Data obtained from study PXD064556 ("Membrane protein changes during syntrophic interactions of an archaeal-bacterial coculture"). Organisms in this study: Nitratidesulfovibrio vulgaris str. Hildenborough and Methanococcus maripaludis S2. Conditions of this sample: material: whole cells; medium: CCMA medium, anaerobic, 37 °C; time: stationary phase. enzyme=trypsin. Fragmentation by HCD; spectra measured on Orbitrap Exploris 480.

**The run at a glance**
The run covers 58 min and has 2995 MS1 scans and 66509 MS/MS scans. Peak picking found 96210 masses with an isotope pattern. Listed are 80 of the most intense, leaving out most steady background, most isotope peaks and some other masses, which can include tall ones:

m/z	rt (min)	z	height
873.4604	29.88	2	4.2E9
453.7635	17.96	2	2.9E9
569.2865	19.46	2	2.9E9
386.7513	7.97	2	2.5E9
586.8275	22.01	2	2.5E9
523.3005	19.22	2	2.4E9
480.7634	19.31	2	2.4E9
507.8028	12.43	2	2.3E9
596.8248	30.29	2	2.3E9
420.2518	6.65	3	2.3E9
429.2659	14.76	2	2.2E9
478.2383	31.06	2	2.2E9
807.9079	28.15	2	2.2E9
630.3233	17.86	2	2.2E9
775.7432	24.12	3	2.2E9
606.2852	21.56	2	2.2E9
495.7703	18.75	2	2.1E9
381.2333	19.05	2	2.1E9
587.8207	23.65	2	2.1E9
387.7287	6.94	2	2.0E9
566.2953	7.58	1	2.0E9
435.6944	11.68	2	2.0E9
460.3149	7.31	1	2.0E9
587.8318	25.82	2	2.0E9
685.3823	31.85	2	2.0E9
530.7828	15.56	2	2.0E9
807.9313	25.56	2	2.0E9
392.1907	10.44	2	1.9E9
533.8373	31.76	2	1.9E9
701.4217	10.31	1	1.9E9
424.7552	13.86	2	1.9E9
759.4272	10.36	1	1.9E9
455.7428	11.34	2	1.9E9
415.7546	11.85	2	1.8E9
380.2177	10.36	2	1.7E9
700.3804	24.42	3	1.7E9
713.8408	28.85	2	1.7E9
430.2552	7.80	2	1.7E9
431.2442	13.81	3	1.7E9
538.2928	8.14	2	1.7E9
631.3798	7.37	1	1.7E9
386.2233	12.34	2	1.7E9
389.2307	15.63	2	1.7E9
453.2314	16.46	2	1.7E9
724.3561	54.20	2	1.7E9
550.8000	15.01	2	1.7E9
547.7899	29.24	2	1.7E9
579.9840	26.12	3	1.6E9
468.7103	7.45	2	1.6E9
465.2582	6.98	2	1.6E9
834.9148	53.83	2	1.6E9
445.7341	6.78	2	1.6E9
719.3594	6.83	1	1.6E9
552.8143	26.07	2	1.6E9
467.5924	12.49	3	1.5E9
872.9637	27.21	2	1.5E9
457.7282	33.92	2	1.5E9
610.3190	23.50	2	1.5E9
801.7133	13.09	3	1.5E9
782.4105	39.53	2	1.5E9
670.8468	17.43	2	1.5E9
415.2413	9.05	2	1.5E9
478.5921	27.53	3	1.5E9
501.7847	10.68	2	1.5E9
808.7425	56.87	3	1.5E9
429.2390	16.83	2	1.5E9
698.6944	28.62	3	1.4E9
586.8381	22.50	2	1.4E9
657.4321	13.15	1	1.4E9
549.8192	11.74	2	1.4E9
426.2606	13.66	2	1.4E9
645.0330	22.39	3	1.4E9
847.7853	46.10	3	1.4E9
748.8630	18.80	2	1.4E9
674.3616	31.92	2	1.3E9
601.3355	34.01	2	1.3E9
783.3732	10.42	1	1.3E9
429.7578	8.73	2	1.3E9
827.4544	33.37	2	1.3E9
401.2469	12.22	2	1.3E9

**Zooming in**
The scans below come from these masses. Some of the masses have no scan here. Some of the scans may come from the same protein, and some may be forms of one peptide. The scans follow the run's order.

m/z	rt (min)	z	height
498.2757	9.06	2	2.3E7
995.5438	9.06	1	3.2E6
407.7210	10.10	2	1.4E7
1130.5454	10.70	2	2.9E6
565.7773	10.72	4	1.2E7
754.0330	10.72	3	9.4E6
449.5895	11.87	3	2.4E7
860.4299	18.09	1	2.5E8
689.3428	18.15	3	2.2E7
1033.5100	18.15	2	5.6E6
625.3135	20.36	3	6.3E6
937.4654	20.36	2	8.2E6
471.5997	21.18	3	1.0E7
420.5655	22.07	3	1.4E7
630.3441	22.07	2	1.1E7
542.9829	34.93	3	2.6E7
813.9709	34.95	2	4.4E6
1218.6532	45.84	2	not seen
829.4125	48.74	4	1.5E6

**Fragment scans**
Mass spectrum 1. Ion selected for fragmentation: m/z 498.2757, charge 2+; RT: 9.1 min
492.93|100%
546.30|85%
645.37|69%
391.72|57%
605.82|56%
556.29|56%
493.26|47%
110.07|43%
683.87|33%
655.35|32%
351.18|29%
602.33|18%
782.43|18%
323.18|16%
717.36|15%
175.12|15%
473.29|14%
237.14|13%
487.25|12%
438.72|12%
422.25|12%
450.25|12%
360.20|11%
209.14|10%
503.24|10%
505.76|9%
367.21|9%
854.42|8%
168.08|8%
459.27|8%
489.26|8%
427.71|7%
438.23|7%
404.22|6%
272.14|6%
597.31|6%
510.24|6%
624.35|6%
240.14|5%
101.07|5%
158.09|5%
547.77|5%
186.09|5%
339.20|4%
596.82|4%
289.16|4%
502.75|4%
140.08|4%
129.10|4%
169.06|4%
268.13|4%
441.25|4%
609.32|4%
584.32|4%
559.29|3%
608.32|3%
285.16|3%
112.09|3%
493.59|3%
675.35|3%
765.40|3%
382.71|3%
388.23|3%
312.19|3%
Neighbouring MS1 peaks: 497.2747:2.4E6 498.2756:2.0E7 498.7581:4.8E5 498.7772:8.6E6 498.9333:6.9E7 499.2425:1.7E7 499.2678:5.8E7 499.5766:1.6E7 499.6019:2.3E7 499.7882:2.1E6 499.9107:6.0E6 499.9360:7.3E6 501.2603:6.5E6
ID: GGVHVSAVNR (99%)
From: Citramalate synthase (DVU_1914, Q72AS7, Nitratidesulfovibrio vulgaris)
Peak identities: 110.07 (imm H), 112.09 (imm R-NH3), 158.09 (y1-NH3), 175.12 (y1), 272.14 (y2-NH3), 289.16 (y2), 323.18 (a4), 351.18 (b4), 382.71 (y7-H2O²⁺), 388.23 (y3), 391.72 (y7²⁺), 422.25 (a5), 441.25 (y8²⁺), 450.25 (b5), 459.27 (y4), 546.30 (y5), 608.32 (b7), 645.37 (y6), 765.40 (y7-NH3), 782.43 (y7)
Probably co-isolated: QGVVTRHDELANR/3 at m/z 498.93, with 186.09 (b2), 285.16 (b3), 360.20 (y3), 473.29 (y4), 602.33 (y5), 717.36 (y6), 854.42 (y7)

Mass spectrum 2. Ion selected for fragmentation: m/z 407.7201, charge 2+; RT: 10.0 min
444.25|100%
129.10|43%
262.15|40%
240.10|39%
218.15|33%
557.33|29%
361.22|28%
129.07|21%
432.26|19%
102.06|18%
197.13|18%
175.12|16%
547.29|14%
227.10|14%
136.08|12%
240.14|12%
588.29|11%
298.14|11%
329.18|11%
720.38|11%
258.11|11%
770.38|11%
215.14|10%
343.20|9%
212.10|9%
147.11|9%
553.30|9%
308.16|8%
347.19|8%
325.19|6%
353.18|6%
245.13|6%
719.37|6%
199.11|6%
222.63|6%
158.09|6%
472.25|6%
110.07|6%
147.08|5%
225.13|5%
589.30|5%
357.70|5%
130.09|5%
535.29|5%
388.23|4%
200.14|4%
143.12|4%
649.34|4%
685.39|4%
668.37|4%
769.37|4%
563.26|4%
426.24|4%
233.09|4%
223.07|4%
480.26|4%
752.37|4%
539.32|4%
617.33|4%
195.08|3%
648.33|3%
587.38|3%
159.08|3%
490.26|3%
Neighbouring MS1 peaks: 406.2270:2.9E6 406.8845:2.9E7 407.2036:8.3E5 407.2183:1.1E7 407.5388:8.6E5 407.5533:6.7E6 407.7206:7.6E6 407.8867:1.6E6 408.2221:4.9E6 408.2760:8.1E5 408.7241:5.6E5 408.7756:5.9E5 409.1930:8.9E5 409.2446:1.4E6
ID: EQLPEAK (99%)
From: Citramalate synthase (DVU_1914, Q72AS7, Nitratidesulfovibrio vulgaris)
Peak identities: 102.06 (a1), 129.10 (y1-H2O), 130.09 (y1-NH3), 147.11 (y1), 199.11 (internal-PE-CO), 200.14 (y2-H2O), 218.15 (y2), 222.63 (y4²⁺), 227.10 (internal-PE), 240.10 (b2-H2O), 258.11 (b2), 298.14 (internal-PEA), 329.18 (y3-H2O), 343.20 (y6²⁺), 347.19 (y3), 353.18 (b3-H2O), 426.24 (y4-H2O), 444.25 (y4), 539.32 (y5-H2O), 557.33 (y5), 668.37 (y6-NH3), 685.39 (y6)
Probably co-isolated: ELEKATDAVSR/3 at m/z 406.88, with 175.12 (y1), 262.15 (y2), 361.22 (y3), 432.26 (y4), 547.29 (y5), 648.33 (y6), 719.37 (y7)

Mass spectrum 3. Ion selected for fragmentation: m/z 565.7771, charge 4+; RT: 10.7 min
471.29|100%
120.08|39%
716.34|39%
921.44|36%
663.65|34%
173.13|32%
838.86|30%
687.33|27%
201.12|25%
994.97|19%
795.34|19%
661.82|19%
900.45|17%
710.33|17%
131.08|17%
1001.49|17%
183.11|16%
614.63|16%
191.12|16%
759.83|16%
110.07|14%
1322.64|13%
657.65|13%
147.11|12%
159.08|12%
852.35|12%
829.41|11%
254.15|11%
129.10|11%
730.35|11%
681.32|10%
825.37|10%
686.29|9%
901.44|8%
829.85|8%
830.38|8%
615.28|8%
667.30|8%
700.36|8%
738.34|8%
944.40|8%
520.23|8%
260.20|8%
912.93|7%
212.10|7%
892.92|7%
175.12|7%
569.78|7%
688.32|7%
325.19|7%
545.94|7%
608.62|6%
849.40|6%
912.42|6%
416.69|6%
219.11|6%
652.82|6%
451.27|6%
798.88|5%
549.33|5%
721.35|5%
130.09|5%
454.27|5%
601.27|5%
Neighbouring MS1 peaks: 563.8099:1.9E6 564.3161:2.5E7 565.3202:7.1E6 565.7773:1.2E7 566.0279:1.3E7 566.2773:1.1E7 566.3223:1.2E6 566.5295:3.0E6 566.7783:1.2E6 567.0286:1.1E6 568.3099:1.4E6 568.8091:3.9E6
ID: ISAFGSTHHPSHTAENDPNLK (99%)
From: Citramalate synthase (DVU_1914, Q72AS7, Nitratidesulfovibrio vulgaris)
Peak identities: 110.07 (imm H), 120.08 (imm F), 129.10 (y1-H2O), 130.09 (y1-NH3), 131.08 (internal-SA-CO), 147.11 (y1), 159.08 (internal-SA), 173.13 (a2), 183.11 (b2-H2O), 191.12 (internal-AF-CO), 201.12 (b2), 212.10 (internal-PN), 219.11 (internal-AF), 254.15 (b3-H2O), 260.20 (y2), 325.19 (internal-PNL), 454.27 (y4-NH3), 471.29 (y4), 569.78 (y10²⁺), 614.63 (y17³⁺), 652.82 (y12-H2O²⁺), 661.82 (y12²⁺), 663.65 (y18³⁺), 687.33 (y19³⁺), 700.36 (y6), 716.34 (b14²⁺), 721.35 (y13-H2O²⁺), 730.35 (y13²⁺), 798.88 (y14²⁺), 829.41 (y7), 849.40 (y15²⁺), 892.92 (y16²⁺), 900.45 (y8), 912.42 (y17-H2O²⁺), 912.93 (y17-NH3²⁺), 921.44 (y17²⁺), 994.97 (y18²⁺), 1001.49 (y9), 1322.64 (y12)

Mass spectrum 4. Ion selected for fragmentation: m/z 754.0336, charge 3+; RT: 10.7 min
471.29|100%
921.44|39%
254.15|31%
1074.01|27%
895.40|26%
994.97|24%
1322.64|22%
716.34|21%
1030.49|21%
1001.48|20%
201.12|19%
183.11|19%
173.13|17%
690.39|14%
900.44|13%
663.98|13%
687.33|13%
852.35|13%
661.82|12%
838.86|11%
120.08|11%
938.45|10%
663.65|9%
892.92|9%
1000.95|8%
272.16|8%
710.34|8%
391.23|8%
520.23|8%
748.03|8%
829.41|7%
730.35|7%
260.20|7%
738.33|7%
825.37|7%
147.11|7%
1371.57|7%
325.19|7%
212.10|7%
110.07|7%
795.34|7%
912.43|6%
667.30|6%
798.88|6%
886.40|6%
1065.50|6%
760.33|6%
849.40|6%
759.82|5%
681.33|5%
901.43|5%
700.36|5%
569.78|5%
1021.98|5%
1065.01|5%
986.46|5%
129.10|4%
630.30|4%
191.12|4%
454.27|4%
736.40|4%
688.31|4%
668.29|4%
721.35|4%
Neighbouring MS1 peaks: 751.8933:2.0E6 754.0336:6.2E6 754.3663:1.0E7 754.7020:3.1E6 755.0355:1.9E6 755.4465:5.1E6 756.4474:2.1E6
Same neutral mass as scan 3, in a different charge state and at about the same time. Shared peaks include that scan's y13²⁺, y14²⁺, y15²⁺, y16²⁺, y17²⁺, y18²⁺, y18³⁺ and y19³⁺.
ID: ISAFGSTHHPSHTAENDPNLK (99%)
From: Citramalate synthase (DVU_1914, Q72AS7, Nitratidesulfovibrio vulgaris)
Peak identities: 110.07 (imm H), 120.08 (imm F), 129.10 (y1-H2O), 147.11 (y1), 173.13 (a2), 183.11 (b2-H2O), 201.12 (b2), 212.10 (internal-PN), 254.15 (b3-H2O), 260.20 (y2), 272.16 (b3), 325.19 (internal-PNL), 454.27 (y4-NH3), 471.29 (y4), 569.78 (y10²⁺), 630.30 (b12²⁺), 661.82 (y12²⁺), 663.65 (y18³⁺), 663.98 (y18³⁺+i), 687.33 (y19³⁺), 700.36 (y6), 716.34 (b14²⁺), 721.35 (y13-H2O²⁺), 730.35 (y13²⁺), 748.03 (p-H2O³⁺), 798.88 (y14²⁺), 829.41 (y7), 849.40 (y15²⁺), 886.40 (b17-H2O²⁺), 892.92 (y16²⁺), 895.40 (b17²⁺), 900.44 (y8), 912.43 (y17-H2O²⁺), 921.44 (y17²⁺), 938.45 (b9), 986.46 (y18-NH3²⁺), 994.97 (y18²⁺), 1000.95 (b19²⁺), 1021.98 (y19-NH3²⁺), 1030.49 (y19²⁺), 1065.50 (y20-NH3²⁺), 1074.01 (y20²⁺), 1322.64 (y12)

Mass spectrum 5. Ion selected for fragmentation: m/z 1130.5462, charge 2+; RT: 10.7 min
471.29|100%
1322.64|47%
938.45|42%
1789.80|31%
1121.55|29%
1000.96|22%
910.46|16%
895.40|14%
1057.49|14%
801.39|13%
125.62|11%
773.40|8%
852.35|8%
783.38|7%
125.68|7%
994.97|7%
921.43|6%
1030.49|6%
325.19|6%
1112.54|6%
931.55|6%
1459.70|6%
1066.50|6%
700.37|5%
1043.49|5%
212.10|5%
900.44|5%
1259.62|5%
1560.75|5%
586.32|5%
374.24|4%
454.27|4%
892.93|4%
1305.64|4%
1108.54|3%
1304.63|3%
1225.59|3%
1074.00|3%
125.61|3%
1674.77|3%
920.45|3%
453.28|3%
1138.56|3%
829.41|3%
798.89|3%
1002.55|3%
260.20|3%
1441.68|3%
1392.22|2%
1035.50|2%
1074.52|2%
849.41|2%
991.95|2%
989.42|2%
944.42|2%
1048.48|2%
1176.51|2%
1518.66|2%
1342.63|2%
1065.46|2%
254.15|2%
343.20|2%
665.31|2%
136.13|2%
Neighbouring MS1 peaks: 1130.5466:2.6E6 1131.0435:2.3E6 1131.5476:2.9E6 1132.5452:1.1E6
The same neutral mass as scan 4, at another charge and at about the same time. The peaks in common include that scan's y12, y14²⁺, y15²⁺, y16²⁺, y17²⁺, y18²⁺, y19²⁺ and y20²⁺.
ID: ISAFGSTHHPSHTAENDPNLK (99%)
From: Citramalate synthase (DVU_1914, Q72AS7, Nitratidesulfovibrio vulgaris)
Peak identities: 212.10 (internal-PN), 254.15 (b3-H2O), 260.20 (y2), 325.19 (internal-PNL), 374.24 (y3), 453.28 (y4-H2O), 454.27 (y4-NH3), 471.29 (y4), 586.32 (y5), 700.37 (y6), 773.40 (a8), 783.38 (b8-H2O), 798.89 (y14²⁺), 801.39 (b8), 829.41 (y7), 849.41 (y15²⁺), 892.93 (y16²⁺), 895.40 (b17²⁺), 900.44 (y8), 910.46 (a9), 920.45 (b9-H2O), 921.43 (y17²⁺), 938.45 (b9), 991.95 (b19-H2O²⁺), 994.97 (y18²⁺), 1000.96 (b19²⁺), 1030.49 (y19²⁺), 1035.50 (b10), 1048.48 (b20-H2O²⁺), 1057.49 (b20²⁺), 1074.00 (y20²⁺), 1121.55 (p-H2O²⁺), 1138.56 (y10), 1225.59 (y11), 1304.63 (y12-H2O), 1305.64 (y12-H2O+i), 1322.64 (y12), 1342.63 (b13-H2O), 1441.68 (y13-H2O), 1459.70 (y13), 1560.75 (b15), 1674.77 (b16), 1789.80 (b17)

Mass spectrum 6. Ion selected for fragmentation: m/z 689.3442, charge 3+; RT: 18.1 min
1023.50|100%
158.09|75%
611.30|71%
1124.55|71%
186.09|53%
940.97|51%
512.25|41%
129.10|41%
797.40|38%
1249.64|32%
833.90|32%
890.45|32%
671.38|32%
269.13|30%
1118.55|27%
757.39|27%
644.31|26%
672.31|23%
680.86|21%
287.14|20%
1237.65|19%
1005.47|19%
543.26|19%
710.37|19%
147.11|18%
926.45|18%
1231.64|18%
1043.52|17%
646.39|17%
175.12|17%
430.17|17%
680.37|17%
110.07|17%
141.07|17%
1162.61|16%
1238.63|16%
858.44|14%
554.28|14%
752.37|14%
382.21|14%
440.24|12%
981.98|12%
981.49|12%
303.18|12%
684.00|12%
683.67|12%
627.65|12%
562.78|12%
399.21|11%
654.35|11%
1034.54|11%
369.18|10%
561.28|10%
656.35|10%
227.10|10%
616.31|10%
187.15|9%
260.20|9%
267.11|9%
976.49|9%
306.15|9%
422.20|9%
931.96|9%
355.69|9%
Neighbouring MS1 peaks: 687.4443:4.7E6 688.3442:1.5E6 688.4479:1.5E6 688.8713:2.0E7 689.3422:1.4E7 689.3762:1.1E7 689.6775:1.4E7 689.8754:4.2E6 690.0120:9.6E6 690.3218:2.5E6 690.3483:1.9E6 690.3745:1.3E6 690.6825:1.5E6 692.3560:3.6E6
ID: NATLYEHITPESVGNHQR (99%)
From: Citramalate synthase (DVU_1914, Q72AS7, Nitratidesulfovibrio vulgaris)
Peak identities: 110.07 (imm H), 158.09 (a2), 175.12 (y1), 186.09 (b2), 227.10 (internal-PE), 267.11 (internal-EH), 269.13 (b3-H2O), 287.14 (b3), 303.18 (y2), 306.15 (y5²⁺), 355.69 (y6²⁺), 382.21 (b4-H2O), 399.21 (y7²⁺), 430.17 (internal-YEH), 440.24 (y3), 512.25 (y9²⁺), 543.26 (internal-LYEH), 554.28 (y4), 562.78 (y10²⁺), 611.30 (y5), 627.65 (y16³⁺), 710.37 (y6), 752.37 (y13²⁺), 797.40 (y7), 833.90 (y14²⁺), 890.45 (y15²⁺), 926.45 (y8), 931.96 (y16-H2O²⁺), 940.97 (y16²⁺), 976.49 (y17²⁺), 1023.50 (y9), 1043.52 (b9), 1124.55 (y10)

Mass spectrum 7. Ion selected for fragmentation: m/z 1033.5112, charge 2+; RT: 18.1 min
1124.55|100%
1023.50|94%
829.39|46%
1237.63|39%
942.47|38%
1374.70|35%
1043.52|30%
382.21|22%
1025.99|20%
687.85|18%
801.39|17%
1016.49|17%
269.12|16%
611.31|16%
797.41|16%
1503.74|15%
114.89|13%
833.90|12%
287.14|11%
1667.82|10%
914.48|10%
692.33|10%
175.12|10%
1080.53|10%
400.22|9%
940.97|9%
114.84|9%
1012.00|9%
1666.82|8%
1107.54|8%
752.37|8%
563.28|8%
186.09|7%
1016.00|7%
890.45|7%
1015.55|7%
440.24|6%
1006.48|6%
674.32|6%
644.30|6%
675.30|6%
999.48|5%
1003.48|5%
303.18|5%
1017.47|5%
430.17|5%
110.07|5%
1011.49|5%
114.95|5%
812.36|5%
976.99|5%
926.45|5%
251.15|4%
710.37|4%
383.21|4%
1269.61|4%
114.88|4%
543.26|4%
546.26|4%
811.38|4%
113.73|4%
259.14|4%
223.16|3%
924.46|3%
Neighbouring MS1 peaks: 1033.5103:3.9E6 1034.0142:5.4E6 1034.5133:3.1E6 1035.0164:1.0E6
The same neutral mass as scan 6, in a different charge state and at about the same time. Shared peaks include that scan's y7, y8, y9, y10, y13²⁺, y14²⁺, y15²⁺ and y16²⁺.
ID: NATLYEHITPESVGNHQR (99%)
From: Citramalate synthase (DVU_1914, Q72AS7, Nitratidesulfovibrio vulgaris)
Peak identities: 110.07 (imm H), 175.12 (y1), 186.09 (b2), 223.16 (internal-HI-CO), 251.15 (internal-HI), 259.14 (a3), 269.12 (b3-H2O), 287.14 (b3), 303.18 (y2), 382.21 (b4-H2O), 400.22 (b4), 430.17 (internal-YEH), 440.24 (y3), 543.26 (internal-LYEH), 546.26 (b5-NH3), 563.28 (b5), 611.31 (y5), 674.32 (b6-H2O), 675.30 (b6-NH3), 687.85 (y12²⁺), 692.33 (b6), 710.37 (y6), 752.37 (y13²⁺), 797.41 (y7), 801.39 (a7), 811.38 (b7-H2O), 812.36 (b7-NH3), 829.39 (b7), 833.90 (y14²⁺), 890.45 (y15²⁺), 914.48 (a8), 924.46 (b8-H2O), 926.45 (y8), 940.97 (y16²⁺), 942.47 (b8), 1006.48 (y9-NH3), 1023.50 (y9), 1043.52 (b9), 1124.55 (y10), 1237.63 (y11), 1269.61 (b11), 1374.70 (y12), 1503.74 (y13)

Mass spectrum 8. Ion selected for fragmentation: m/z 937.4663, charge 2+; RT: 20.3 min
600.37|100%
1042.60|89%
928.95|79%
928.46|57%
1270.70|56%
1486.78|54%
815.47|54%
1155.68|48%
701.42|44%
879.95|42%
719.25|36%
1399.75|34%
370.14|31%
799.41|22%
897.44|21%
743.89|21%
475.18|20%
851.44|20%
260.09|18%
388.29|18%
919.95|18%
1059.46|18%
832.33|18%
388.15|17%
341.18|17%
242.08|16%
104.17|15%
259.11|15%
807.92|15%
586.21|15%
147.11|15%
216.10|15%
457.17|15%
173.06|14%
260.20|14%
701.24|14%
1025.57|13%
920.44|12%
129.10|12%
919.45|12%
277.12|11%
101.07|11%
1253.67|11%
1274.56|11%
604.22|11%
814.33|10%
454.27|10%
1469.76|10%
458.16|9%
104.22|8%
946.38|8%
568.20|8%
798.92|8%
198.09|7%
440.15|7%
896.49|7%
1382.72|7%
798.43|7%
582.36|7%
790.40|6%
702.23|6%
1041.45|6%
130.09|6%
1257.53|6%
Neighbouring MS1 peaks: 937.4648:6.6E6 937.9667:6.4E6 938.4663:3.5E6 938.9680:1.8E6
ID: DGSQSEDINLNTPDKLK (99%)
From: Citramalate synthase (DVU_1914, Q72AS7, Nitratidesulfovibrio vulgaris)
Peak identities: 101.07 (imm Q), 129.10 (y1-H2O), 130.09 (y1-NH3), 147.11 (y1), 173.06 (b2), 198.09 (internal-SQ-H2O), 216.10 (internal-SQ), 242.08 (b3-H2O), 260.09 (b3), 260.20 (y2), 341.18 (internal-PDK), 370.14 (b4-H2O), 388.15 (b4), 388.29 (y3), 454.27 (internal-PDKL), 457.17 (b5-H2O), 458.16 (b5-NH3), 475.18 (b5), 582.36 (y5-H2O), 586.21 (b6-H2O), 600.37 (y5), 604.22 (b6), 701.24 (b7-H2O), 701.42 (y6), 702.23 (b7-NH3), 719.25 (b7), 743.89 (y13²⁺), 798.43 (y7-NH3), 798.92 (y14-H2O²⁺), 799.41 (y14-NH3²⁺), 807.92 (y14²⁺), 814.33 (b8-H2O), 815.47 (y7), 832.33 (b8), 851.44 (y15²⁺), 879.95 (y16²⁺), 928.46 (p-H2O²⁺), 928.95 (p-NH3²⁺), 946.38 (b9), 1025.57 (y9-NH3), 1041.45 (b10-H2O), 1042.60 (y9), 1059.46 (b10), 1155.68 (y10), 1253.67 (y11-NH3), 1257.53 (b12-NH3), 1270.70 (y11), 1274.56 (b12), 1382.72 (y12-NH3), 1399.75 (y12), 1469.76 (y13-NH3), 1486.78 (y13)

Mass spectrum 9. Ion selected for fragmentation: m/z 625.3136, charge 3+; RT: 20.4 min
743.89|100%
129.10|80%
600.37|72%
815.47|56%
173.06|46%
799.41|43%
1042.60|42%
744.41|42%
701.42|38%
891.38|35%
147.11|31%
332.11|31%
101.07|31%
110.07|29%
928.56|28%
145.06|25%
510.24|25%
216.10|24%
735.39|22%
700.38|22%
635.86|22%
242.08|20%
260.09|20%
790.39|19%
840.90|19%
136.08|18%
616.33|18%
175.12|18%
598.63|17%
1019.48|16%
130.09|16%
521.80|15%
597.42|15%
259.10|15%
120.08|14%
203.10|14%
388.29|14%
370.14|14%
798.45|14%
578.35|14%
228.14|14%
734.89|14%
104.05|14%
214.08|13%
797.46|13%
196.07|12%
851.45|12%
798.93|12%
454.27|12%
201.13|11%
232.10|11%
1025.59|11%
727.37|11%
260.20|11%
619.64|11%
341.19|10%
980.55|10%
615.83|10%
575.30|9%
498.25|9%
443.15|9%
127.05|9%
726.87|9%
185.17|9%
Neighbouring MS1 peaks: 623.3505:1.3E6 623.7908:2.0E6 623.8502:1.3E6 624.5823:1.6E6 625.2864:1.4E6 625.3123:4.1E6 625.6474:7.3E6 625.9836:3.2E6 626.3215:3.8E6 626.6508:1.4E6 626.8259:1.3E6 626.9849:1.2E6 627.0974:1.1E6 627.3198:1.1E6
Same neutral mass as scan 8, at another charge and at about the same time. The peaks in common include scan 8's y2, y3, y5, y6, y7, y9, y13²⁺ and y15²⁺.
ID: DGSQSEDINLNTPDKLK (99%)
From: Citramalate synthase (DVU_1914, Q72AS7, Nitratidesulfovibrio vulgaris)
Peak identities: 101.07 (imm Q), 129.10 (y1-H2O), 130.09 (y1-NH3), 145.06 (a2), 147.11 (y1), 173.06 (b2), 216.10 (internal-SQ), 228.14 (internal-IN), 232.10 (a3), 242.08 (b3-H2O), 260.09 (b3), 260.20 (y2), 332.11 (internal-SED), 341.19 (internal-PDK), 370.14 (b4-H2O), 388.29 (y3), 521.80 (y9²⁺), 578.35 (y10²⁺), 600.37 (y5), 619.64 (p-NH3³⁺), 635.86 (y11²⁺), 700.38 (y12²⁺), 701.42 (y6), 734.89 (y13-H2O²⁺), 735.39 (y13-NH3²⁺), 743.89 (y13²⁺), 797.46 (y7-H2O), 798.45 (y7-NH3), 798.93 (y14-H2O²⁺), 799.41 (y14-NH3²⁺), 815.47 (y7), 851.45 (y15²⁺), 928.56 (y8), 1042.60 (y9)

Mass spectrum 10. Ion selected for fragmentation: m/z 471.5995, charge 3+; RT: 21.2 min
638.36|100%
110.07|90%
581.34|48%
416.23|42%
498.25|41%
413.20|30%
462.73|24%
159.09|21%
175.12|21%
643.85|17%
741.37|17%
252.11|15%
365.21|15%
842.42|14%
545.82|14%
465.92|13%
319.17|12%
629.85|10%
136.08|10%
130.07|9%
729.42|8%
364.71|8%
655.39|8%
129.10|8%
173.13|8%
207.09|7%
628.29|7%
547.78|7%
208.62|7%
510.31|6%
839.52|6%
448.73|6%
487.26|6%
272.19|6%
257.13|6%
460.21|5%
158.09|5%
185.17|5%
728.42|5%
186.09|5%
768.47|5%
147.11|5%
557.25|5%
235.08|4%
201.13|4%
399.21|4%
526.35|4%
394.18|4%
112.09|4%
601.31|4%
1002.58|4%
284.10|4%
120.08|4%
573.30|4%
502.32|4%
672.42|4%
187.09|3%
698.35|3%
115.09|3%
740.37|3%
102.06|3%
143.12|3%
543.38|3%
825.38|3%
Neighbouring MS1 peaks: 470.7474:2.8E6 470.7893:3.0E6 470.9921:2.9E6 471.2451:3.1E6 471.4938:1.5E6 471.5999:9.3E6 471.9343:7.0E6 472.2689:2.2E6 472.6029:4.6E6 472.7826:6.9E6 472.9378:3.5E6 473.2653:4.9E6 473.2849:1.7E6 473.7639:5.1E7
ID: HNAAYALEVLRR (99%)
From: Citramalate synthase (DVU_1914, Q72AS7, Nitratidesulfovibrio vulgaris)
Peak identities: 102.06 (imm E), 110.07 (imm H), 112.09 (imm R-NH3), 136.08 (imm Y), 158.09 (y1-NH3), 175.12 (y1), 186.09 (internal-NA), 235.08 (b2-NH3), 252.11 (b2), 257.13 (internal-NAA), 272.19 (y4²⁺), 394.18 (b4), 465.92 (p-NH3³⁺), 510.31 (y8²⁺), 526.35 (y4-NH3), 545.82 (y9²⁺), 557.25 (b5), 581.34 (y10²⁺), 628.29 (b6), 629.85 (y11-NH3²⁺), 638.36 (y11²⁺), 655.39 (y5-NH3), 672.42 (y5), 741.37 (b7), 768.47 (y6-NH3), 839.52 (y7-NH3), 1002.58 (y8-NH3)

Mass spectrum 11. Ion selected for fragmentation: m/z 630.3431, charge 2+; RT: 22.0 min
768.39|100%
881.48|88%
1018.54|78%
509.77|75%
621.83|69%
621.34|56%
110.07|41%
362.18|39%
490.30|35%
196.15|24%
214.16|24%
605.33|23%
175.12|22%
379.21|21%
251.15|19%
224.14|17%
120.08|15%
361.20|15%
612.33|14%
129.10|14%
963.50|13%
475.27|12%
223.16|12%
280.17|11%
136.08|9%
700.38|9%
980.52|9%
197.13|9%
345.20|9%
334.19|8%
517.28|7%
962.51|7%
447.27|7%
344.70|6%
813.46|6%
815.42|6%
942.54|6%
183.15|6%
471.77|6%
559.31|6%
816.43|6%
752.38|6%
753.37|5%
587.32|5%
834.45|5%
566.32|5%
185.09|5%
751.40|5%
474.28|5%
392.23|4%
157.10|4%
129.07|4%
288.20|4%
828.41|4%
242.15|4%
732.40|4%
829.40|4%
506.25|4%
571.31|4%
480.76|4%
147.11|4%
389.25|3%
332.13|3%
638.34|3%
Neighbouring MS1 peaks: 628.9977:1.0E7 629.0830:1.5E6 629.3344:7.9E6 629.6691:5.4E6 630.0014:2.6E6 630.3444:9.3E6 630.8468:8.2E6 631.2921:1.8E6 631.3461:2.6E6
ID: QIHLYDTTLR (99%)
From: Citramalate synthase (DVU_1914, Q72AS7, Nitratidesulfovibrio vulgaris)
Peak identities: 110.07 (imm H), 136.08 (imm Y), 175.12 (y1), 214.16 (a2), 223.16 (internal-IH-CO), 224.14 (b2-H2O), 242.15 (b2), 251.15 (internal-IH), 288.20 (y2), 361.20 (b3-H2O), 362.18 (b3-NH3), 379.21 (b3), 389.25 (y3), 474.28 (b4-H2O), 475.27 (b4-NH3), 490.30 (y4), 509.77 (y8²⁺), 566.32 (y9²⁺), 587.32 (y5-H2O), 605.33 (y5), 621.34 (p-H2O²⁺), 621.83 (p-NH3²⁺), 638.34 (b5-NH3), 752.38 (b6-H2O), 768.39 (y6), 881.48 (y7), 1018.54 (y8)

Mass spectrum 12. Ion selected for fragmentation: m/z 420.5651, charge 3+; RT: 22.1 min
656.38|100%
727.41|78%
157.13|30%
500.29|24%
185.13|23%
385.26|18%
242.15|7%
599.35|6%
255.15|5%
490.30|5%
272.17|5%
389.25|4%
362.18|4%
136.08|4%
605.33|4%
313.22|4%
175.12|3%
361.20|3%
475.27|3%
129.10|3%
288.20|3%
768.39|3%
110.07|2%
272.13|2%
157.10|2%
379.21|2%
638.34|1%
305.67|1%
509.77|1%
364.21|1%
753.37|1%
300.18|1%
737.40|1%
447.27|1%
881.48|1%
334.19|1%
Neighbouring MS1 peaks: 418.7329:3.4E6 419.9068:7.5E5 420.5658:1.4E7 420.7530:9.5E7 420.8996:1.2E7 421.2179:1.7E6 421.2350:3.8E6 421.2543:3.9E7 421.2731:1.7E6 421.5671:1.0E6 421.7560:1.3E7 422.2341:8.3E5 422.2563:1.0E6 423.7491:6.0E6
The same neutral mass as scan 11, at another charge and at about the same time. The peaks in common include that scan's y1, y2, y3, y4, y5, y6, y7 and y8²⁺.
ID: QIHLYDTTLR (90%)
From: Citramalate synthase (DVU_1914, Q72AS7, Nitratidesulfovibrio vulgaris)
Peak identities: 110.07 (imm H), 136.08 (imm Y), 175.12 (y1), 242.15 (b2), 288.20 (y2), 361.20 (b3-H2O), 362.18 (b3-NH3), 379.21 (b3), 389.25 (y3), 475.27 (b4-NH3), 490.30 (y4), 509.77 (y8²⁺), 605.33 (y5), 753.37 (b6-NH3), 768.39 (y6), 881.48 (y7)
Probably co-isolated: IAGVDLPR/2 at m/z 420.75, with 185.13 (b2), 272.17 (y2), 385.26 (y3), 500.29 (y4), 599.35 (y5), 656.38 (y6), 727.41 (y7)

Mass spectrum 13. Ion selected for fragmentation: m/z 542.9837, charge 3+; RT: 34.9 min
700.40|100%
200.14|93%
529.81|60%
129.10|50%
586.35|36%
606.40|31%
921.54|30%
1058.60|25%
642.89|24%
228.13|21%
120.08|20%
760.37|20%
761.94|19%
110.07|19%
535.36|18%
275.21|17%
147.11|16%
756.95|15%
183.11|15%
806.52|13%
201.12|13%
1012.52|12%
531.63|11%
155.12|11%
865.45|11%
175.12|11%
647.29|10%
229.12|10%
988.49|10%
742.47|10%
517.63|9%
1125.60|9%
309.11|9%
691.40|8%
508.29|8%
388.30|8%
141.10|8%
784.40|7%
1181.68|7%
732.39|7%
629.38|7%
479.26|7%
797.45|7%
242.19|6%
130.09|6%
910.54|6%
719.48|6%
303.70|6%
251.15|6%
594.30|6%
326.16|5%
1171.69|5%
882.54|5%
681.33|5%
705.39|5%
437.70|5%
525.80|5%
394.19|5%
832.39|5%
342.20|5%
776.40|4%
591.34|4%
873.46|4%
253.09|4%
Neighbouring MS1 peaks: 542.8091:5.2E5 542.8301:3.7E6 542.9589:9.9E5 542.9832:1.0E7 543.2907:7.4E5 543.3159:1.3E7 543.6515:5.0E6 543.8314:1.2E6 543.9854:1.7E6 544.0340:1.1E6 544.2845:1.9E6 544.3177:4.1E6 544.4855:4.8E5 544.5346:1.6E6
ID: NLDIIHDSIAFLKK (99%)
From: Citramalate synthase (DVU_1914, Q72AS7, Nitratidesulfovibrio vulgaris)
Peak identities: 110.07 (imm H), 120.08 (imm F), 129.10 (y1-H2O), 130.09 (y1-NH3), 147.11 (y1), 183.11 (internal-SI-H2O), 200.14 (a2), 201.12 (internal-SI), 228.13 (b2), 229.12 (internal-LD), 242.19 (internal-LK), 251.15 (internal-IH), 253.09 (internal-HD), 275.21 (y2), 303.70 (y5²⁺), 342.20 (internal-LDI), 388.30 (y3), 479.26 (internal-DIIH), 529.81 (y9²⁺), 535.36 (y4), 586.35 (y10²⁺), 606.40 (y5), 642.89 (y11²⁺), 691.40 (y12-H2O²⁺), 700.40 (y12²⁺), 719.48 (y6), 756.95 (y13²⁺), 806.52 (y7), 921.54 (y8), 1058.60 (y9), 1171.69 (y10)

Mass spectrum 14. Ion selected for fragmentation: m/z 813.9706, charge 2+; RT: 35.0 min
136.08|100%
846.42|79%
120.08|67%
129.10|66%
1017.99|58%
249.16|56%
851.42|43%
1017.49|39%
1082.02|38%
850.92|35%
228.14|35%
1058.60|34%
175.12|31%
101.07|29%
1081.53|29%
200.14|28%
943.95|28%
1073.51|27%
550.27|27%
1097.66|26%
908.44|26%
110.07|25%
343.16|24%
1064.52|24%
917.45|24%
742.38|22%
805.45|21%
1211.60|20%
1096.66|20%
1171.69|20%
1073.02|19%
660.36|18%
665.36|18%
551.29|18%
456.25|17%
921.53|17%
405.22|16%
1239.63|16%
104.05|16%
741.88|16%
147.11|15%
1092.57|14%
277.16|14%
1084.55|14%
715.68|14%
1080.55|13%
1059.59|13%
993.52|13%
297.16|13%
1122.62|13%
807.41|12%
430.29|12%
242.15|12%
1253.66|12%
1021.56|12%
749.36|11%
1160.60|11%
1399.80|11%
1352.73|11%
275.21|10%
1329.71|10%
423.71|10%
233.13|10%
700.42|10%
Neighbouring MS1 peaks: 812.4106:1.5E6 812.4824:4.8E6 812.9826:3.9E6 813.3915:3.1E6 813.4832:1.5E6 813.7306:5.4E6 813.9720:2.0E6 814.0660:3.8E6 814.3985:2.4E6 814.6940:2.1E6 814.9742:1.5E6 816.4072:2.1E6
The same neutral mass as scan 13, in a different charge state and at about the same time. The peaks in common include that scan's b2, y1, y2, y9 and y10.
ID: NLDIIHDSIAFLKK (99%)
From: Citramalate synthase (DVU_1914, Q72AS7, Nitratidesulfovibrio vulgaris)
Peak identities: 110.07 (imm H), 120.08 (imm F), 129.10 (y1-H2O), 147.11 (y1), 200.14 (a2), 228.14 (b2), 275.21 (y2), 343.16 (b3), 456.25 (b4), 805.45 (p-NH3²⁺), 1058.60 (y9), 1092.57 (b10), 1171.69 (y10), 1352.73 (b12), 1399.80 (y12)
Probably co-isolated: VRYIQFADSMYFAPAQPYDR/3 at m/z 813.40, with 175.12 (y1), 550.27 (y4), 749.36 (y6), 846.42 (y7), 917.45 (y8), 993.52 (b8), 1064.52 (y9), 1080.55 (b9), 1211.60 (b10)

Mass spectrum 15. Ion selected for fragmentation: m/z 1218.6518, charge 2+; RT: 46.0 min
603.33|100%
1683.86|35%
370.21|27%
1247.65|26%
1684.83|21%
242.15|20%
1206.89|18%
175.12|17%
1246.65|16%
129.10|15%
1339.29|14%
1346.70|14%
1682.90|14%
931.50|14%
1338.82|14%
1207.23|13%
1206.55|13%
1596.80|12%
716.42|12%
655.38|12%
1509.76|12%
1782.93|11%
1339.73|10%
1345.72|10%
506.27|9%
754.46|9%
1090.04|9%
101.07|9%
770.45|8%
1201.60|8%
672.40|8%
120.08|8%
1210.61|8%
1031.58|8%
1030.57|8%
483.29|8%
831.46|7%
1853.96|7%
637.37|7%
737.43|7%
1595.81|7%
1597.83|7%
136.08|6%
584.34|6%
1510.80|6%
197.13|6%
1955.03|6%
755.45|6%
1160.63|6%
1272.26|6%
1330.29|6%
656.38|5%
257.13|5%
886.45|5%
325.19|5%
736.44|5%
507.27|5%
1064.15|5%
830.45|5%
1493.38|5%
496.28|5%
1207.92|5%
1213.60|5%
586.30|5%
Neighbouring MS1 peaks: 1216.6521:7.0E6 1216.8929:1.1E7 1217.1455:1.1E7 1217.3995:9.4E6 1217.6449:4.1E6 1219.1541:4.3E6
ID: LQQLTAVSSYVSEVTNLPPFSR (99%)
From: Citramalate synthase (DVU_1914, Q72AS7, Nitratidesulfovibrio vulgaris)
Peak identities: 101.07 (imm Q), 120.08 (imm F), 136.08 (imm Y), 175.12 (y1), 242.15 (b2), 257.13 (internal-QQ), 325.19 (internal-NLP), 370.21 (b3), 483.29 (b4), 506.27 (y4), 584.34 (b5), 586.30 (y5-NH3), 603.33 (y5), 637.37 (b6-H2O), 655.38 (b6), 716.42 (y6), 736.44 (b7-H2O), 754.46 (b7), 830.45 (y7), 931.50 (y8), 1030.57 (y9), 1246.65 (y11), 1345.72 (y12), 1595.81 (y14)

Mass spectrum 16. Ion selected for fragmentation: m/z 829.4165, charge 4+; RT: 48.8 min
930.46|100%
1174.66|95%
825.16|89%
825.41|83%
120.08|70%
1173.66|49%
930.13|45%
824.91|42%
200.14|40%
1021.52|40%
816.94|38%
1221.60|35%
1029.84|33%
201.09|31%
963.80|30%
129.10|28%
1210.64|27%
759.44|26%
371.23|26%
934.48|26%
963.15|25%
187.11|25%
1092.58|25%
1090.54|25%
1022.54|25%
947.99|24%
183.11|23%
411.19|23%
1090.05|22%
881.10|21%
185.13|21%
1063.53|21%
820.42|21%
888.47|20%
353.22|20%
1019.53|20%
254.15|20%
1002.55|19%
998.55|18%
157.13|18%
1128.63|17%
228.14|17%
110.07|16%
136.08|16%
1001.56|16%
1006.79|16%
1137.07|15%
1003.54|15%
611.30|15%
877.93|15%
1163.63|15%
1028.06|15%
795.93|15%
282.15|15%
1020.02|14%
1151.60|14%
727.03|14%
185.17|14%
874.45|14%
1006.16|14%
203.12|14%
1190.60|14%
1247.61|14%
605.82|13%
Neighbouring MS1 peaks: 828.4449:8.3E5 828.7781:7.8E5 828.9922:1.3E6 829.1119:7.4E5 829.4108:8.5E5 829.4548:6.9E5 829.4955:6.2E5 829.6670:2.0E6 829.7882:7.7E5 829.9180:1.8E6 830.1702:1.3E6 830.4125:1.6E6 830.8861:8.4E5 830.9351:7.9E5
ID: QVAEVFFDAEHFFDGYRHNAAYALEVLR (90%)
From: Citramalate synthase (DVU_1914, Q72AS7, Nitratidesulfovibrio vulgaris)
Peak identities: 110.07 (imm H), 120.08 (imm F), 136.08 (imm Y), 200.14 (a2), 228.14 (b2), 282.15 (b3-NH3), 411.19 (b4-NH3), 727.03 (y18³⁺), 816.94 (y14²⁺), 824.91 (p-H2O⁴⁺), 825.16 (p-NH3⁴⁺), 825.41 (p-NH3⁴⁺+i), 874.45 (y15²⁺), 881.10 (y22³⁺), 930.13 (y23³⁺), 930.46 (y23³⁺+i), 947.99 (y16²⁺), 963.15 (y24³⁺), 1006.16 (y25³⁺), 1021.52 (y17²⁺), 1029.84 (y26³⁺), 1090.05 (y18²⁺), 1247.61 (y21²⁺)

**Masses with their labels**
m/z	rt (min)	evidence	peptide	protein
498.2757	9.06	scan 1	GGVHVSAVNR	Citramalate synthase (Q72AS7)
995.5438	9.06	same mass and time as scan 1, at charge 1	GGVHVSAVNR	Citramalate synthase (Q72AS7)
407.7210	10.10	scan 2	EQLPEAK	Citramalate synthase (Q72AS7)
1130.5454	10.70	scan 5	ISAFGSTHHPSHTAENDPNLK	Citramalate synthase (Q72AS7)
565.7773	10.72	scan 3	ISAFGSTHHPSHTAENDPNLK	Citramalate synthase (Q72AS7)
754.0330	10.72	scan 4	ISAFGSTHHPSHTAENDPNLK	Citramalate synthase (Q72AS7)
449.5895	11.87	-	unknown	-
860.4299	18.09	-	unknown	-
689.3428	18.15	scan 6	NATLYEHITPESVGNHQR	Citramalate synthase (Q72AS7)
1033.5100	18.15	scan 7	NATLYEHITPESVGNHQR	Citramalate synthase (Q72AS7)
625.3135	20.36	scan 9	DGSQSEDINLNTPDKLK	Citramalate synthase (Q72AS7)
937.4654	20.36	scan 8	DGSQSEDINLNTPDKLK	Citramalate synthase (Q72AS7)
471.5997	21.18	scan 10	HNAAYALEVLRR	Citramalate synthase (Q72AS7)
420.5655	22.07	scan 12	QIHLYDTTLR	Citramalate synthase (Q72AS7)
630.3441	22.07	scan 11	QIHLYDTTLR	Citramalate synthase (Q72AS7)
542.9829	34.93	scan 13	NLDIIHDSIAFLKK	Citramalate synthase (Q72AS7)
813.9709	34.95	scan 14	NLDIIHDSIAFLKK	Citramalate synthase (Q72AS7)
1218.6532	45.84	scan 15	LQQLTAVSSYVSEVTNLPPFSR	Citramalate synthase (Q72AS7)
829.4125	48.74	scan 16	QVAEVFFDAEHFFDGYRHNAAYALEVLR	Citramalate synthase (Q72AS7)

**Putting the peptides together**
- Scans 1, 2, 3, 4, 5, 6, 7, 8, 9, 10, 11, 12, 13, 14, 15 and 16: 10 peptides of Citramalate synthase (DVU_1914, Q72AS7, Nitratidesulfovibrio vulgaris). These scans cover residues 4-30, 71-91, 123-165, 197-203, 269-290 and 303-330 of its 538 residues.